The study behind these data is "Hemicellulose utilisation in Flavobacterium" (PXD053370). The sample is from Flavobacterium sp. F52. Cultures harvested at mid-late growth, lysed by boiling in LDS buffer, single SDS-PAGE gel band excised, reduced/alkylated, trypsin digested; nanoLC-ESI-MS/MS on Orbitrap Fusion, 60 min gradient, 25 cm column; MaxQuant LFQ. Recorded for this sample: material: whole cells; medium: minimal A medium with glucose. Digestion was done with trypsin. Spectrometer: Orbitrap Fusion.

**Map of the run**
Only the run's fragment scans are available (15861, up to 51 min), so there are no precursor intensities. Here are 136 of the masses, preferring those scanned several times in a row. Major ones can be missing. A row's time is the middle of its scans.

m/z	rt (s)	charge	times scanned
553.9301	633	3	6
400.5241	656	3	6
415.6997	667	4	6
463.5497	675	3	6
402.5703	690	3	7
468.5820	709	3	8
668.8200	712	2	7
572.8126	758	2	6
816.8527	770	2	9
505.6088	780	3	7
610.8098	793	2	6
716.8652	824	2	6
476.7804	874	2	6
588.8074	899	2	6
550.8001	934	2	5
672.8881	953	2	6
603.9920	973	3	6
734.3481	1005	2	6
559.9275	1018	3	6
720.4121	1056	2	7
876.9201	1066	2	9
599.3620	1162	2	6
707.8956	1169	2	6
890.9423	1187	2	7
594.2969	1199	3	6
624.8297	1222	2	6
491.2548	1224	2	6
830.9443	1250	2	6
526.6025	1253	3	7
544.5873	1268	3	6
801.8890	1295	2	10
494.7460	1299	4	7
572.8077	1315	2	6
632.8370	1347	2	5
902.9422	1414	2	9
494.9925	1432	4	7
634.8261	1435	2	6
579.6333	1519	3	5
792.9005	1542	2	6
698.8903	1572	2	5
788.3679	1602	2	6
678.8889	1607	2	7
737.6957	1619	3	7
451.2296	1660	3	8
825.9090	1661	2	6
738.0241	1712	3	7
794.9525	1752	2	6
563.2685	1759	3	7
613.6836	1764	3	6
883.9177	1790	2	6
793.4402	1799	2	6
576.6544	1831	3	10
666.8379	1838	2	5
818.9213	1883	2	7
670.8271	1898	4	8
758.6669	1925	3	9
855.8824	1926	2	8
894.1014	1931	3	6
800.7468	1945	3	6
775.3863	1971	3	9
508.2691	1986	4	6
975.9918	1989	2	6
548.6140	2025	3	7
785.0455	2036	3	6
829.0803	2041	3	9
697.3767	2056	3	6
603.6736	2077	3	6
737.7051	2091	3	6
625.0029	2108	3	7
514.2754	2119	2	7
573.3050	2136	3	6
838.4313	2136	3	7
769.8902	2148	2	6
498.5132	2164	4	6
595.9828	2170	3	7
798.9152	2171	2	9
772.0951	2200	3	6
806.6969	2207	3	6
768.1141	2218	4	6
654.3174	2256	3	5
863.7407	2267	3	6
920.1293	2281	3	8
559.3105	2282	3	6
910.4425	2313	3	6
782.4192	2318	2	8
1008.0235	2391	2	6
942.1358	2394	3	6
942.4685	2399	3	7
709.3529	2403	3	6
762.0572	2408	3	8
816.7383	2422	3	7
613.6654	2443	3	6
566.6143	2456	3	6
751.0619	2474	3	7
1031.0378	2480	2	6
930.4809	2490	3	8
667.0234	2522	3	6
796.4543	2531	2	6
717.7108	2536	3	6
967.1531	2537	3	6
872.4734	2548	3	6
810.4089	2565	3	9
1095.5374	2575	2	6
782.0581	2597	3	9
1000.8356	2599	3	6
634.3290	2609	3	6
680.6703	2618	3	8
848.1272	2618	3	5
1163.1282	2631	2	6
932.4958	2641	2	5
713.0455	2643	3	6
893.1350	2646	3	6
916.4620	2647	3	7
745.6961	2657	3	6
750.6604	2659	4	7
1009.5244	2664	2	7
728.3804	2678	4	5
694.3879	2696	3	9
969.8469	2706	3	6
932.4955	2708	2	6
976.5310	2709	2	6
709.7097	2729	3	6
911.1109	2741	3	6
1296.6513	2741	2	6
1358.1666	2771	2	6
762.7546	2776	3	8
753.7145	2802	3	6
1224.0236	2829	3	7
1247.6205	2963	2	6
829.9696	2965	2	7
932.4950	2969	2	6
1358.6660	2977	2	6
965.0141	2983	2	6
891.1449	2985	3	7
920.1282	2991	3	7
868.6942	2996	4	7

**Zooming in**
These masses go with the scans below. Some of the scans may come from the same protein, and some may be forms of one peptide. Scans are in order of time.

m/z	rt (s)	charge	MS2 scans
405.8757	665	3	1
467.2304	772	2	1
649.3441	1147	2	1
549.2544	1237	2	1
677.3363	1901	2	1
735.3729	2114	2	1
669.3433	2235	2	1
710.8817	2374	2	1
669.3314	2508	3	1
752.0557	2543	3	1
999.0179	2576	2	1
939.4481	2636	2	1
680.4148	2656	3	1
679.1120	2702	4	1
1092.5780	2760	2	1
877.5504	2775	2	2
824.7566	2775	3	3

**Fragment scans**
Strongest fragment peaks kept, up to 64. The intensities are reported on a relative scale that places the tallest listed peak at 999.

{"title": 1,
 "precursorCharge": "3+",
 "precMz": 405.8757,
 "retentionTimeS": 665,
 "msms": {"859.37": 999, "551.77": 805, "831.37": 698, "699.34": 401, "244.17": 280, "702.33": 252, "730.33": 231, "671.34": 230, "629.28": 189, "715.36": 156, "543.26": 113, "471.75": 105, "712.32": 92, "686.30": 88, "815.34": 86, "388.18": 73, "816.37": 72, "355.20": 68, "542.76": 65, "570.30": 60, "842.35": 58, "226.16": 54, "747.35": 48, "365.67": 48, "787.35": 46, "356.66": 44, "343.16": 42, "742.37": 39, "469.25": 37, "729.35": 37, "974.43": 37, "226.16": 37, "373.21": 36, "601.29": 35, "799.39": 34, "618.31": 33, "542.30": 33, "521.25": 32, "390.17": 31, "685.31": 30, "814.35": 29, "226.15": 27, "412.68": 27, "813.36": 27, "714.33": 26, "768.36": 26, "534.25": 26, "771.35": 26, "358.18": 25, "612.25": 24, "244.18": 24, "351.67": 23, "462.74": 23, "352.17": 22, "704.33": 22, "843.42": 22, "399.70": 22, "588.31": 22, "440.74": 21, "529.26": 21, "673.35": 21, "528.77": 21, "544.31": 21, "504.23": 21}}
Marked peaks:
244.17,y2 +PK
373.21,y3 +E
618.31,y6 +SGT
715.36,y7 +P
358.18,y7++
471.75,y9++ +AR
551.77,y10++ +C[Carbamidomethyl]
742.37,b7
843.42,b8 +T
226.15,y2-H2O
355.20,y3-H2O
601.29,y6-NH3
462.74,y9-H2O++
542.76,y10-H2O++
543.26,y10-NH3++
343.16,internal PSGT
388.18,internal C[Carbamidomethyl]AR
Peptide: IC[Carbamidomethyl]ARPSGTEPK [almost certain]

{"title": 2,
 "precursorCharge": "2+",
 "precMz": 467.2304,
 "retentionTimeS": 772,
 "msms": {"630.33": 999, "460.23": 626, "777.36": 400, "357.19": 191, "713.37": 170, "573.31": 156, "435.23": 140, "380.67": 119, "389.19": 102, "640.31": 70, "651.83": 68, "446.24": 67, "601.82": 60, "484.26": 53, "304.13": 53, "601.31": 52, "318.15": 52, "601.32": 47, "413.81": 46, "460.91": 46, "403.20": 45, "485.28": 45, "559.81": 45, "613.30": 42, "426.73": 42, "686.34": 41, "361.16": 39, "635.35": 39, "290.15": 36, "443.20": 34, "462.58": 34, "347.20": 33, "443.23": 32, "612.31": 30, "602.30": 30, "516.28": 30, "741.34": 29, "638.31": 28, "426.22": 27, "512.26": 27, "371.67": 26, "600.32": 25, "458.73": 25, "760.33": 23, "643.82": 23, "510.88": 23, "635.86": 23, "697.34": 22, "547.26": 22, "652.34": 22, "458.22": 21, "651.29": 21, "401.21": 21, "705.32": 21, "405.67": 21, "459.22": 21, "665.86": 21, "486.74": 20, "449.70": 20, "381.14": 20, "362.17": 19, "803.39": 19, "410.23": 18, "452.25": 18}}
Marked peaks:
403.20,y3 +NNR
460.23,y4 +G
573.31,y5 +I
630.33,y6 +G
777.36,y7 +M[Oxidation]
389.19,y7++
304.13,b3 +GVM[Oxidation]
361.16,b4 +G
443.20,y4-NH3
613.30,y6-NH3
713.37,y7-CH4SO
760.33,y7-NH3
357.19,y7-CH4SO++
380.67,y7-NH3++
741.34,b8-H2O
435.23,prec-CH4SO++
458.22,prec-H2O++
318.15,internal M[Oxidation]GI
Peptide: GVM[Oxidation]GIGNNR [almost certain]

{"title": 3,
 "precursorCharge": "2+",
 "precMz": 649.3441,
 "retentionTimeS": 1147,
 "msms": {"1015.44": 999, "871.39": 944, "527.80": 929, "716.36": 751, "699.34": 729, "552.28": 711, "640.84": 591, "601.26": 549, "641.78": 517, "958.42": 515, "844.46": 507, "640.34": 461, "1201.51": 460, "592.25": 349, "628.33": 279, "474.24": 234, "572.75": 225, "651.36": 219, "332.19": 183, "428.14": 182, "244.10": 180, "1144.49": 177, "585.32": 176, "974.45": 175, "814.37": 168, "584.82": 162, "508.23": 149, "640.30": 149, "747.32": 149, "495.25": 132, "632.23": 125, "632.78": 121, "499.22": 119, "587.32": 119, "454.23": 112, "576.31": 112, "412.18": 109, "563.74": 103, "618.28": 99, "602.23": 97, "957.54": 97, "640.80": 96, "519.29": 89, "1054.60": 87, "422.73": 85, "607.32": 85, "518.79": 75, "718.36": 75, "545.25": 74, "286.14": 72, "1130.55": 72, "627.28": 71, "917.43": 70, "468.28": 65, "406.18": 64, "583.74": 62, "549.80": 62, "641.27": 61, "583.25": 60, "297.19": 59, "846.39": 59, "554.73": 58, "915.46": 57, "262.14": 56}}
Marked peaks:
474.24,y4
587.32,y5 +I
716.36,y6 +E
844.46,y7 +K
422.73,y7++
957.54,y8 +L
1054.60,y9 +P
527.80,y9++
584.82,y10++ +N
244.10,b2 +EN
454.23,b4 +PL
699.34,y6-NH3
518.79,y9-H2O++
519.29,y9-NH3++
576.31,y10-NH3++
640.34,prec-H2O++
640.84,prec-NH3++
468.28,internal PLKE
585.32,y10++ isotope
Peptide: ENPLKEINGQR [almost certain]

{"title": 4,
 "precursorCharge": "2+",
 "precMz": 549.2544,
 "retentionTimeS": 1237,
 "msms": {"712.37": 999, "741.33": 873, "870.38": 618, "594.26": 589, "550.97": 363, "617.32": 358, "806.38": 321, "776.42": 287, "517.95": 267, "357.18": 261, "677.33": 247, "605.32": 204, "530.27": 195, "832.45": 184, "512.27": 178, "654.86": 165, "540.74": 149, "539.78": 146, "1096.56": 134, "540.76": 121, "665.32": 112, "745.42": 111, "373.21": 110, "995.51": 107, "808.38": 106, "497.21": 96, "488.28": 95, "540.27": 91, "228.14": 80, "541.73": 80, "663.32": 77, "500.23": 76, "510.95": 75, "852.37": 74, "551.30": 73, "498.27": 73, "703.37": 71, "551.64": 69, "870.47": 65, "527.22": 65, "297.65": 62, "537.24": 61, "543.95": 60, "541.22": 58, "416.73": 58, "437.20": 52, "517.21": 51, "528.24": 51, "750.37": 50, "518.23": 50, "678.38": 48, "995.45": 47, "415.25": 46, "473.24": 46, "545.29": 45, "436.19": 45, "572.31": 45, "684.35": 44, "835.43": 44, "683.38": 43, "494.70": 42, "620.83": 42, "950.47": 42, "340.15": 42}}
Marked peaks:
436.19,y4
537.24,y5 +T
594.26,y6 +G
741.33,y7 +F
870.38,y8 +E
228.14,b2 +NL
357.18,b3 +E
473.24,y5-CH4SO
530.27,y6-CH4SO
677.33,y7-CH4SO
806.38,y8-CH4SO
852.37,y8-H2O
340.15,b3-NH3
540.74,prec-NH3++
Peptide: NLEFGTGGM[Oxidation]R [almost certain]

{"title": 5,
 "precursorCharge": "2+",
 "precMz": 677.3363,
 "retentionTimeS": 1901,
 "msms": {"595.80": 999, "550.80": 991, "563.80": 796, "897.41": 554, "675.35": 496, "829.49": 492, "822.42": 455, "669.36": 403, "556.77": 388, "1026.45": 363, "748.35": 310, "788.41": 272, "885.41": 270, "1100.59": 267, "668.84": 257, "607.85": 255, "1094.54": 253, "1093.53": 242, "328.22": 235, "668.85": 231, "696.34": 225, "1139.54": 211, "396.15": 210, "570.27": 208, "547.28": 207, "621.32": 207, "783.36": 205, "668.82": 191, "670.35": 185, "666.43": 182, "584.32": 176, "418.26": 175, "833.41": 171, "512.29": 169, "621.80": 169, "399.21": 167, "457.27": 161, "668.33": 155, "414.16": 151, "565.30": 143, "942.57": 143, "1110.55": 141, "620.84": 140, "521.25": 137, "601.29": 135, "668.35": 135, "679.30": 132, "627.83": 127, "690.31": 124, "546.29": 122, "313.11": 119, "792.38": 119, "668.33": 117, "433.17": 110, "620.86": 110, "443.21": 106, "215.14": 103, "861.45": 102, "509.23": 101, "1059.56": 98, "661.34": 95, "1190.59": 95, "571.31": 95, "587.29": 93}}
Marked peaks:
418.26,y4
565.30,y5 +M[Oxidation]
696.34,y6 +M
783.36,y7 +S
897.41,y8 +N
1026.45,y9 +E
1139.54,y10 +L
570.27,y10++
215.14,b2 +TL
328.22,b3 +L
457.27,b4 +E
571.31,b5 +N
679.30,y6-NH3
668.33,prec-H2O++
668.82,prec-NH3++
Peptide: TLLENSMM[Oxidation]SLAK [highly likely] or TLLENSM[Oxidation]MSLAK [less likely]

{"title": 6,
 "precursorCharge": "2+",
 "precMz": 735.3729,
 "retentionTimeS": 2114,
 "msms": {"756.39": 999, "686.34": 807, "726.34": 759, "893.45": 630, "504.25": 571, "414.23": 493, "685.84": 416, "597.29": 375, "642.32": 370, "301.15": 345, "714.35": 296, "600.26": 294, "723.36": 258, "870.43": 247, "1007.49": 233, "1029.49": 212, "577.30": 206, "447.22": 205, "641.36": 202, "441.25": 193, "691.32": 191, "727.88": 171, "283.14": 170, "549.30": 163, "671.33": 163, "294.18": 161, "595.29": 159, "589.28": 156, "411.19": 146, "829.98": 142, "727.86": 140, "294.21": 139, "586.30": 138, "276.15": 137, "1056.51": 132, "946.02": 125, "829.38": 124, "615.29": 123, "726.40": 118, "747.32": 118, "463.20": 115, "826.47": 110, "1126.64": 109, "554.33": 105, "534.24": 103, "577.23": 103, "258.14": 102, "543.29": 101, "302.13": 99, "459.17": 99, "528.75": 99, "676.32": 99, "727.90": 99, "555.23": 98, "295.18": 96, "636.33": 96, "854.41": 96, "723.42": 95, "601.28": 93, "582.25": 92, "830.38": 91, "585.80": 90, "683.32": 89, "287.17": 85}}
Marked peaks:
294.18,y2 +FK
441.25,y3 +F
554.33,y4 +L
641.36,y5 +S
642.32,y10++
685.84,y11++ +S
302.13,b3 +VSD
829.38,b7
1029.49,b9 +SL
Peptide: VSDLYHNSLFFK [highly likely]

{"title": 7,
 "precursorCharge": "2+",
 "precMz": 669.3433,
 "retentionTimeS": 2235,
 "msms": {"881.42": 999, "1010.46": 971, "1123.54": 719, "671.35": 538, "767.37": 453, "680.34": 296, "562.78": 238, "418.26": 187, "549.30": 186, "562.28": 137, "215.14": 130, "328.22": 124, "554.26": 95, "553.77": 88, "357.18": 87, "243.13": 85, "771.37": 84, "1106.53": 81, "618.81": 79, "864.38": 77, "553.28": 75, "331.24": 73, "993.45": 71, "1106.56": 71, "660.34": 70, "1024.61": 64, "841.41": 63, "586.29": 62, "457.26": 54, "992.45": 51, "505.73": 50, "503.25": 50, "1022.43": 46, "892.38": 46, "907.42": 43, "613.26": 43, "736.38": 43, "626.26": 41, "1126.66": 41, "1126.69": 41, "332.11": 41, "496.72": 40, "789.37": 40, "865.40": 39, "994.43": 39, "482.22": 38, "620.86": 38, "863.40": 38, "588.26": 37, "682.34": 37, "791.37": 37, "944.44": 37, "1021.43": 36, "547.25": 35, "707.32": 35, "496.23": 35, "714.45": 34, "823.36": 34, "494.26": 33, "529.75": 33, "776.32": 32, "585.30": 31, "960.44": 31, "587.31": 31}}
Relative to scan 5, this peptide measures about 15.99 Da lighter. The peaks in common include scan 5's b3, b4 and y4. Shifted by that mass: scan 5's y5 to 549.30, y6 to 680.34, y7 to 767.37, y8 to 881.42, y9 to 1010.46.
Marked peaks:
418.26,y4
549.30,y5 +M
680.34,y6 +M
767.37,y7 +S
881.42,y8 +N
1010.46,y9 +E
505.73,y9++
1123.54,y10 +L
562.28,y10++
618.81,y11++ +L
328.22,b3 +TLL
457.26,b4 +E
789.37,b7 +NSM
863.40,y8-H2O
864.38,y8-NH3
992.45,y9-H2O
1106.53,y10-NH3
553.28,y10-H2O++
553.77,y10-NH3++
771.37,b7-H2O
660.34,prec-H2O++
243.13,internal LE
357.18,internal LEN
Peptide: TLLENSMMSLAK [almost certain]

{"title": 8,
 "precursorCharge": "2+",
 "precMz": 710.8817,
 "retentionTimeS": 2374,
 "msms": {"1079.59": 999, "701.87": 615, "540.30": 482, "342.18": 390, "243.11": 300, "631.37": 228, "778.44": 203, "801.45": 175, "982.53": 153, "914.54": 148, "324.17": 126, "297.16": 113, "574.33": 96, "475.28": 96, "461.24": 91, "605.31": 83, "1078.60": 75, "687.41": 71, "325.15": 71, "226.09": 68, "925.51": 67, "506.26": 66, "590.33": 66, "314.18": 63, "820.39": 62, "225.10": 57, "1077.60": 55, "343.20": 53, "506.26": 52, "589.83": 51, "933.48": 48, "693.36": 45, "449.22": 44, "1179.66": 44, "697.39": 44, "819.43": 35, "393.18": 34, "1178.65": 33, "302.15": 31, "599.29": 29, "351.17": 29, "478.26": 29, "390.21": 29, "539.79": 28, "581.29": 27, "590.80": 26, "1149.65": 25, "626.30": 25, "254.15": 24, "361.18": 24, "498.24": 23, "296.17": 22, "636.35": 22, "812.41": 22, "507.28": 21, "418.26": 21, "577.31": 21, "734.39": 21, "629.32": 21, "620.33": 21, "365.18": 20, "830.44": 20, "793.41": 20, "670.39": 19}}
Marked peaks:
418.26,y4
475.28,y5 +G
631.37,y7 +GV
778.44,y8 +F
925.51,y9 +F
982.53,y10 +G
1079.59,y11 +P
540.30,y11++
1178.65,y12 +V
589.83,y12++
243.11,b2 +QN
342.18,b3 +V
226.09,b2-NH3
324.17,b3-H2O
325.15,b3-NH3
626.30,b6-NH3
314.18,a3
701.87,prec-H2O++
254.15,internal VPG
302.15,internal PGF
449.22,internal PGFF
605.31,internal PGFFGV
590.33,y12++ isotope
1179.66,y12 isotope
Peptide: QNVPGFFGVGSALK [almost certain]
Likely also present: ISAAYLNLLASQR [z=2] - b4 343.20, y3 390.21, y4 461.24, b5 506.26, y5 574.33, y6 687.41, y7 801.45, y8 914.54, y9 1077.60

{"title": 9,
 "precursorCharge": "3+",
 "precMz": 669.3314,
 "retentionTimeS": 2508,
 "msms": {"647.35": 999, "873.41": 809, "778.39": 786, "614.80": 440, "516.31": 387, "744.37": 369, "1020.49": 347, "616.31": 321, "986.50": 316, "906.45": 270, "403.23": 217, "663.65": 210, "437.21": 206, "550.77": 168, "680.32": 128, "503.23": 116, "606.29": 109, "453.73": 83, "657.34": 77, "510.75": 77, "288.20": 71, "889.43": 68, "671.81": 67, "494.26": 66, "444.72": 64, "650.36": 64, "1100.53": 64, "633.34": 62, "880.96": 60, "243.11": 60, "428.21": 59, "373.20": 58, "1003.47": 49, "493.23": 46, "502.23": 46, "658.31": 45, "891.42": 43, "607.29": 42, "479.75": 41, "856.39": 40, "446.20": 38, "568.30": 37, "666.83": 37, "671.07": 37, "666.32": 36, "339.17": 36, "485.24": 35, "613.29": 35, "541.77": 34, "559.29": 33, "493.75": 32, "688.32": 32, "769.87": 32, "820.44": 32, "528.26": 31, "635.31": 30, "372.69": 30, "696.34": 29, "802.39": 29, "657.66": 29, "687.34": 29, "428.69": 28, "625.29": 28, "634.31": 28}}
Marked peaks:
288.20,y2 +LR
403.23,y3 +D
516.31,y4 +I
647.35,y5 +M
778.39,y6 +M
906.45,y7 +Q
453.73,y7++
1020.49,y8 +N
510.75,y8++
446.20,b4
503.23,b5 +G
616.31,b6 +L
744.37,b7 +Q
372.69,b7++
873.41,b8 +E
437.21,b8++
986.50,b9 +I
493.75,b9++
1100.53,b10 +N
550.77,b10++
614.80,b11++ +Q
680.32,b12++ +M
802.39,b14++ +MI
889.43,y7-NH3
444.72,y7-H2O++
1003.47,y8-NH3
502.23,y8-NH3++
243.11,b5-H2O++
856.39,b8-NH3
428.21,b8-H2O++
428.69,b8-NH3++
485.24,b9-NH3++
541.77,b10-H2O++
606.29,b11-NH3++
671.81,b12-NH3++
663.65,prec-NH3+++
Peptide: KGMEGLQEINQMMIDLR [almost certain]

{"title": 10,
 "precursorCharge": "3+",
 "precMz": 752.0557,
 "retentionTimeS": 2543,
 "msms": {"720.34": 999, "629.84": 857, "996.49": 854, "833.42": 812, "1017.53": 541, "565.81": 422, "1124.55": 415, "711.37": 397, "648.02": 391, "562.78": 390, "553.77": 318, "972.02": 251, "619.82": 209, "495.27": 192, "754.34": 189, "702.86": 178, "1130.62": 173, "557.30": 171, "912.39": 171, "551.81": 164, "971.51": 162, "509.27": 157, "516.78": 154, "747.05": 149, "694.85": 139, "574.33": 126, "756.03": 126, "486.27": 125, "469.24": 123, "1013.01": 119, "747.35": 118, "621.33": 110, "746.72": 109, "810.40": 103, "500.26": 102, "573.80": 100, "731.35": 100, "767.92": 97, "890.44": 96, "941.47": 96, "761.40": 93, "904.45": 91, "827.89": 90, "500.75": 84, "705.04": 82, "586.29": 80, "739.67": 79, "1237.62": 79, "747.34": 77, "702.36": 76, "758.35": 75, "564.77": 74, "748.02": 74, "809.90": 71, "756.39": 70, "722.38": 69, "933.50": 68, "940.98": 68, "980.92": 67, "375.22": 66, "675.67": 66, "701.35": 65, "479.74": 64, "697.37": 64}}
Marked peaks:
375.22,y3 +IDK
720.34,y6 +DTE
833.42,y7 +I
996.49,y8 +Y
1124.55,y9 +Q
562.78,y9++
1237.62,y10 +I
574.33,b5
904.45,b8 +NES
1017.53,b9 +L
509.27,b9++
1130.62,b10 +I
565.81,b10++
629.84,b11++ +Q
711.37,b12++ +Y
767.92,b13++ +I
553.77,y9-H2O++
486.27,b4-NH3
557.30,b5-NH3
500.26,b9-H2O++
500.75,b9-NH3++
621.33,b11-NH3++
702.36,b12-H2O++
702.86,b12-NH3++
Peptide: IKFNANESLIQYIDTEIDK [about even] or IKFNANESLIQYIDTELDK [about even]

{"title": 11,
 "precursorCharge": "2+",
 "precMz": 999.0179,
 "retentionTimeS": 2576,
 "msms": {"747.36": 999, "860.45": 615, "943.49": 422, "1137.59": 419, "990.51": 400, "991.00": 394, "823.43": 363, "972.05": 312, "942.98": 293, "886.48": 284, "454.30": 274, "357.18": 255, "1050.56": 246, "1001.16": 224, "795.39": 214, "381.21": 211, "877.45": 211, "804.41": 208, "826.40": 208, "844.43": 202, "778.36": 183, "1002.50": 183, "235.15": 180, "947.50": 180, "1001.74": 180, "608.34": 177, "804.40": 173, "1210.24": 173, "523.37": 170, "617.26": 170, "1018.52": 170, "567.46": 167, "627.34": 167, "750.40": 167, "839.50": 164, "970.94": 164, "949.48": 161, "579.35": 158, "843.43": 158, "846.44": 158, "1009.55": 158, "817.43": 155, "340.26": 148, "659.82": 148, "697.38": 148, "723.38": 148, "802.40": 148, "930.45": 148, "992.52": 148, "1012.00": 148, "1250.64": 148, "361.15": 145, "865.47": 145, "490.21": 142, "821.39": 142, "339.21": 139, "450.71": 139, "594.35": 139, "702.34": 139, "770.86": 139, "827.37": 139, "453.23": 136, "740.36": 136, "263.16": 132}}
Marked peaks:
381.21,y3 +FSK
608.34,y5 +QV
823.43,y7 +TN
1050.56,y10 +AGV
1137.59,y11 +S
747.36,b6
860.45,b7 +L
947.50,b8 +S
1018.52,b9 +A
617.26,b5-NH3
843.43,b7-NH3
930.45,b8-NH3
990.51,prec-NH3++
Peptide: YNIENLLSAGVTNQVFSK [highly likely]

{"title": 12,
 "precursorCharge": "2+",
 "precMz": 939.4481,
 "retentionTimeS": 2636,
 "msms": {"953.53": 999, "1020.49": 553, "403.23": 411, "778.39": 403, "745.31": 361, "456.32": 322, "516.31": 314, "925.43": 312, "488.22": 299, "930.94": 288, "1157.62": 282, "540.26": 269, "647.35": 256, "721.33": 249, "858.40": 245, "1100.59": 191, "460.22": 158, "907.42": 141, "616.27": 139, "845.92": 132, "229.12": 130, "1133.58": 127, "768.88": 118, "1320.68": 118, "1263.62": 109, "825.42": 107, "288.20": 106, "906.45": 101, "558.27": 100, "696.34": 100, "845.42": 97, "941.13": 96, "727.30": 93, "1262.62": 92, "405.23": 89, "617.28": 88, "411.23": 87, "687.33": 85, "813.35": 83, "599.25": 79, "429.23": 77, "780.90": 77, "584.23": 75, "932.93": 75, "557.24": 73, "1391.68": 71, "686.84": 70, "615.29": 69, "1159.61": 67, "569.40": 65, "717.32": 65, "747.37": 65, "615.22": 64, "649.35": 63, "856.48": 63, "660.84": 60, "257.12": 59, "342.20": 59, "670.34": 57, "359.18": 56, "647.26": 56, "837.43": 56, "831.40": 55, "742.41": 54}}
Relative to scan 9, the neutral mass is about 128.09 Da lighter. Recurring here: scan 9's y2, y3, y4, y5, y6, y7 and y8. Moved by the same mass: that scan's b6 to 488.22 (b5 here), b7 to 616.27 (b6 here), b8 to 745.31 (b7 here), b9 to 858.40 (b8 here).
Marked peaks:
288.20,y2 +LR
403.23,y3 +D
516.31,y4 +I
647.35,y5 +M
778.39,y6 +M
906.45,y7 +Q
1020.49,y8 +N
1133.58,y9 +I
1262.62,y10 +E
780.90,y13++ +GLQ
845.42,y14++ +E
488.22,b5
616.27,b6 +Q
745.31,b7 +E
858.40,b8 +I
686.84,y11-H2O++
687.33,y11-NH3++
599.25,b6-NH3
727.30,b7-H2O
460.22,a5
717.32,a7
930.94,prec-NH3++
342.20,internal IDL
845.92,y14++ isotope
1263.62,y10 isotope
Peptide: GMEGLQEINQMMIDLR [almost certain]

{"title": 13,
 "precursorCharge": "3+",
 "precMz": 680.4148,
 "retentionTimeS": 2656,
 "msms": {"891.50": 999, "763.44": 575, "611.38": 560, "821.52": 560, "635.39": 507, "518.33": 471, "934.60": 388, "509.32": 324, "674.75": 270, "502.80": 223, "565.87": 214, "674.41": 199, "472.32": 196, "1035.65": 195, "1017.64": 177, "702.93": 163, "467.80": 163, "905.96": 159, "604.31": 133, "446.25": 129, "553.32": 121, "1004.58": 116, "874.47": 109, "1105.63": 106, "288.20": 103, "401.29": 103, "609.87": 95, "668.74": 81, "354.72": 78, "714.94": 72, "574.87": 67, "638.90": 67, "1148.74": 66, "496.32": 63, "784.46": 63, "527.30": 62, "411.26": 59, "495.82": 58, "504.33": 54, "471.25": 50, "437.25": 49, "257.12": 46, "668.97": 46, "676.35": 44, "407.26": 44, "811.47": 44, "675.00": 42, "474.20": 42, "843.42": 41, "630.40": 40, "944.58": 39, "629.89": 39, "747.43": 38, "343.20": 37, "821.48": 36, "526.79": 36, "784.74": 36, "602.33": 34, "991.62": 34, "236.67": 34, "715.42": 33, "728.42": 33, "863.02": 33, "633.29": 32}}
Marked peaks:
288.20,y2 +LR
401.29,y3 +L
472.32,y4 +A
236.67,y4++
635.39,y5 +Y
763.44,y6 +Q
891.50,y7 +Q
446.25,y7++
1004.58,y8 +I
502.80,y8++
1105.63,y9 +T
553.32,y9++
609.87,y10++ +L
714.94,y12++ +PL
611.38,b5
354.72,b6++ +P
821.52,b7 +L
411.26,b7++
934.60,b8 +L
467.80,b8++
1035.65,b9 +T
518.33,b9++
1148.74,b10 +I
574.87,b10++
638.90,b11++ +Q
702.93,b12++ +Q
784.46,b13++ +Y
874.47,y7-NH3
1017.64,b9-H2O
509.32,b9-H2O++
565.87,b10-H2O++
629.89,b11-H2O++
811.47,b14-NH3++
674.41,prec-H2O+++
674.75,prec-NH3+++
257.12,internal QQ
343.20,internal TIQ
471.25,internal TIQQ
Peptide: ERIVLPLLTIQQYALLR [almost certain]

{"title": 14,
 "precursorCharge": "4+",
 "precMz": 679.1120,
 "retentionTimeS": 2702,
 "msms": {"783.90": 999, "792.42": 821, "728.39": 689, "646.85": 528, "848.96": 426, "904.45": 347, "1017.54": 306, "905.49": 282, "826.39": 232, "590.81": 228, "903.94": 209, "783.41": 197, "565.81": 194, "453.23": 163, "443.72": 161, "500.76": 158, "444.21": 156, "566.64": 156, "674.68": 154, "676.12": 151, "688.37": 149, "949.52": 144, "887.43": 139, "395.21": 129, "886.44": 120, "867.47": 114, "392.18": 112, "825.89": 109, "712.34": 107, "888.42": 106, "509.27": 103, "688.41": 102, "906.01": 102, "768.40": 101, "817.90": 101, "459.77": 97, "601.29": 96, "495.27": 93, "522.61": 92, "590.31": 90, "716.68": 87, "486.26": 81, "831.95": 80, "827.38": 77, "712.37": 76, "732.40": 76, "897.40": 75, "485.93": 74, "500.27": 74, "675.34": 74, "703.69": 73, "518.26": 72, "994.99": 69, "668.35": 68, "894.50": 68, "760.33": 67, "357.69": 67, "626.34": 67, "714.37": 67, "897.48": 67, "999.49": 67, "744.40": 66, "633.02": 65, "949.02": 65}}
Marked peaks:
590.31,y10++
646.85,y11++ +I
728.39,y12++ +Y
485.93,y12+++
792.42,y13++ +Q
848.96,y14++ +I
905.49,y15++ +L
949.02,y16++ +S
633.02,y16+++
688.37,b6
904.45,b8 +ES
1017.54,b9 +L
509.27,b9++
565.81,b10++ +I
783.41,y13-H2O++
783.90,y13-NH3++
886.44,b8-H2O
887.43,b8-NH3
443.72,b8-H2O++
444.21,b8-NH3++
500.27,b9-H2O++
500.76,b9-NH3++
392.18,internal YID
486.26,y12+++ isotope
949.52,y16++ isotope
Peptide: IKFNANESLIQYIDTEIDKAFIK [about even] or IKFNANESLIQYIDTELDKAFIK [about even]

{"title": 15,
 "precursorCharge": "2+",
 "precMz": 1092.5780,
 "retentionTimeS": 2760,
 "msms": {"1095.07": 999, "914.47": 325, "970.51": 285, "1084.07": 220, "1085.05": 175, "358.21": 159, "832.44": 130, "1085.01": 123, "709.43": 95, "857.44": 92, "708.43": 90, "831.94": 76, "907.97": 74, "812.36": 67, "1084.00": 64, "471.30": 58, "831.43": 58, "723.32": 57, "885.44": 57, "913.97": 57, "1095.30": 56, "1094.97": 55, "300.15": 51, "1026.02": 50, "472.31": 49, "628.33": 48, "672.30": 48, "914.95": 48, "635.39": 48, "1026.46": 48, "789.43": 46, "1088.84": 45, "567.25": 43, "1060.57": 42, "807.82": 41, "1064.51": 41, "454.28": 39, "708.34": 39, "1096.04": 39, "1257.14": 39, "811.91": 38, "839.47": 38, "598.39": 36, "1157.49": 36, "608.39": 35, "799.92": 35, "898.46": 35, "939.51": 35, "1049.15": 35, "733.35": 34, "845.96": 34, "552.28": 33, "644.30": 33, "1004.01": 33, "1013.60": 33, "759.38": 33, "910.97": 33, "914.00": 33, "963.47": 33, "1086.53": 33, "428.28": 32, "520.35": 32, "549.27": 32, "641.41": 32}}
Marked peaks:
520.35,y4
708.43,y6 +TS
839.47,y7 +M
799.92,y14++
857.44,y15++ +N[Deamidated]
913.97,y16++ +L
970.51,y17++ +L
358.21,b3 +MIL
471.30,b4 +L
885.44,b8
1060.57,prec-CH4SO++
1084.07,prec-NH3++
Peptide: MILLN[Deamidated]GNQTM[Oxidation]VLMTSFLLK [about even]

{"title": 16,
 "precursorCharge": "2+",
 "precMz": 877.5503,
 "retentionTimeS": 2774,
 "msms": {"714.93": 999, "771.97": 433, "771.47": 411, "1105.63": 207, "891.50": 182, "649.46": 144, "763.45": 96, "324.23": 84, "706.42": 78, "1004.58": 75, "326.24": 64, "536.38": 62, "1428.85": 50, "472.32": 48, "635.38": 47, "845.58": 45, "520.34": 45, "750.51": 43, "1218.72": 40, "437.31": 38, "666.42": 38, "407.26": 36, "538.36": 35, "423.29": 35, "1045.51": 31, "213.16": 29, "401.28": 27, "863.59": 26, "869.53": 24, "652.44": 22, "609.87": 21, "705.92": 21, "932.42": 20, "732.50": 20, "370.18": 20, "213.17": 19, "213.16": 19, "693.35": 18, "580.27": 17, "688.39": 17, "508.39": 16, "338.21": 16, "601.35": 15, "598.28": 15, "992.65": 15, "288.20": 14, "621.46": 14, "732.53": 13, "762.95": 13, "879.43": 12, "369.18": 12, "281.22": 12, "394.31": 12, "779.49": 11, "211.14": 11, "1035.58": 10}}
Against scan 13, the neutral mass is about 285.14 Da lighter. The peaks in common include scan 13's y4, y5, y6, y7, y8, y9, y10++ and y12++. Moved by the same mass: scan 13's b5 to 326.24 (b3 here), b7 to 536.38 (b5 here), b8 to 649.46 (b6 here), b9 to 750.51 (b7 here), b10 to 863.59 (b8 here).
Marked peaks:
288.20,y2 +LR
401.28,y3 +L
472.32,y4 +A
635.38,y5 +Y
763.45,y6 +Q
891.50,y7 +Q
1004.58,y8 +I
1105.63,y9 +T
1218.72,y10 +L
609.87,y10++
1428.85,y12 +PL
714.93,y12++
771.47,y13++ +L
213.16,b2 +IV
326.24,b3 +L
423.29,b4 +P
536.38,b5 +L
649.46,b6 +L
750.51,b7 +T
863.59,b8 +I
601.35,y10-NH3++
705.92,y12-H2O++
706.42,y12-NH3++
762.95,y13-NH3++
732.50,b7-H2O
845.58,b8-H2O
508.39,a5
621.46,a6
211.14,internal LP
324.23,internal LPL
437.31,internal LPLL
538.36,internal PLLTI
771.97,y13++ isotope
Peptide: IVLPLLTIQQYALLR [almost certain]

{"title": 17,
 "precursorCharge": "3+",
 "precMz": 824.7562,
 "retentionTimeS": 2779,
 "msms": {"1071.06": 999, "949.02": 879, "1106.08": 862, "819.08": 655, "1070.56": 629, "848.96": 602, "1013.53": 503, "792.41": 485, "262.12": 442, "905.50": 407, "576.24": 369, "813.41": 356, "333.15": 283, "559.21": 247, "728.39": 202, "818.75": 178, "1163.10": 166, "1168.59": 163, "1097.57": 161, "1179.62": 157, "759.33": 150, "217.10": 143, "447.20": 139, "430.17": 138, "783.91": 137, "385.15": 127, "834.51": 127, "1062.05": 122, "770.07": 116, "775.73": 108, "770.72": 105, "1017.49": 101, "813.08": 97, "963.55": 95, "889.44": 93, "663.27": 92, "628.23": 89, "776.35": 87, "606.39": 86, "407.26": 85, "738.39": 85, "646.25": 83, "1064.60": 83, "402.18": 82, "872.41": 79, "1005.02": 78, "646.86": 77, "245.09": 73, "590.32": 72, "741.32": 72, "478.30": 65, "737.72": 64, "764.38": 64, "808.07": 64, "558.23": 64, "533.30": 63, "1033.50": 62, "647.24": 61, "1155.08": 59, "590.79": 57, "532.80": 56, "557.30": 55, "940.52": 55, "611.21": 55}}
Marked peaks:
407.26,y3 +FIK
478.30,y4 +A
606.39,y5 +K
834.51,y7 +ID
963.55,y8 +E
1064.60,y9 +T
532.80,y9++
1179.62,y10 +D
590.32,y10++
646.86,y11++ +I
728.39,y12++ +Y
792.41,y13++ +Q
848.96,y14++ +I
905.50,y15++ +L
949.02,y16++ +S
1013.53,y17++ +E
1070.56,y18++ +N
1106.08,y19++ +A
737.72,y19+++
1163.10,y20++ +N
775.73,y20+++
262.12,b2 +FN
333.15,b3 +A
447.20,b4 +N
576.24,b5 +E
663.27,b6 +S
776.35,b7 +L
889.44,b8 +I
1017.49,b9 +Q
1033.50,b18++
783.91,y13-NH3++
940.52,y16-NH3++
1005.02,y17-NH3++
1062.05,y18-NH3++
1097.57,y19-NH3++
245.09,b2-NH3
430.17,b4-NH3
558.23,b5-H2O
559.21,b5-NH3
646.25,b6-NH3
759.33,b7-NH3
872.41,b8-NH3
818.75,prec-H2O+++
819.08,prec-NH3+++
533.30,y9++ isotope
1071.06,y18++ isotope
Peptide: FNANESLIQYIDTEIDKAFIK [about even] or FNANESLIQYIDTELDKAFIK [about even]

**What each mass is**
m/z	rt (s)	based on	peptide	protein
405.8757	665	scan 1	IC[Carbamidomethyl]ARPSGTEPK	pgcA
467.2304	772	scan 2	GVM[Oxidation]GIGNNR	pgcA
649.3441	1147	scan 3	ENPLKEINGQR	pgcA
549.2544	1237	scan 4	NLEFGTGGM[Oxidation]R	pgcA
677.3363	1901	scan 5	TLLENSMM[Oxidation]SLAK (site uncertain)	Phosphoenolpyruvate carboxylase (A0ABY0LN10)
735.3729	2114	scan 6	VSDLYHNSLFFK	Phosphoenolpyruvate carboxylase (A0ABY0LN10)
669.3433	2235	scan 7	TLLENSMMSLAK	Phosphoenolpyruvate carboxylase (A0ABY0LN10)
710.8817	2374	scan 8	QNVPGFFGVGSALK	Phosphoenolpyruvate carboxylase (A0ABY0LN10)
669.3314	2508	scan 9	KGMEGLQEINQMMIDLR	pgcA
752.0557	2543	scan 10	IKFNANESLIQYIDTEIDK (I or L uncertain)	pgcA
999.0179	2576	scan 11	YNIENLLSAGVTNQVFSK	Phosphoenolpyruvate carboxylase (A0ABY0LN10)
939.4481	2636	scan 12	GMEGLQEINQMMIDLR	pgcA
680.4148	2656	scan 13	ERIVLPLLTIQQYALLR	Phosphoenolpyruvate carboxylase (A0ABY0LN10)
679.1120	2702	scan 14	IKFNANESLIQYIDTEIDKAFIK (I or L uncertain)	pgcA
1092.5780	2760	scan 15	MILLN[Deamidated]GNQTM[Oxidation]VLMTSFLLK (uncertain)	pgcA, if the peptide is right
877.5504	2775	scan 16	IVLPLLTIQQYALLR	Phosphoenolpyruvate carboxylase (A0ABY0LN10)
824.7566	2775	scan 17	FNANESLIQYIDTEIDKAFIK (I or L uncertain)	pgcA

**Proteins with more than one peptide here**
- Scans 1, 2, 3, 4, 9, 10, 12, 14 and 17: 9 peptides of Phosphoglucomutase (pgcA, A0AAC9D0G6, Flavobacterium anhuiense). These scans cover residues 45-63, 188-210, 459-486 and 527-537 of its 575 residues. Scan 15 may belong here too.
- Scans 5, 6, 7, 8, 11, 13 and 16: 6 peptides of Phosphoenolpyruvate carboxylase (SAMN02927916_1975, A0ABY0LN10, Flavobacterium anhuiense). These scans cover residues 604-621, 704-717, 728-751 and 808-824 of its 861 residues.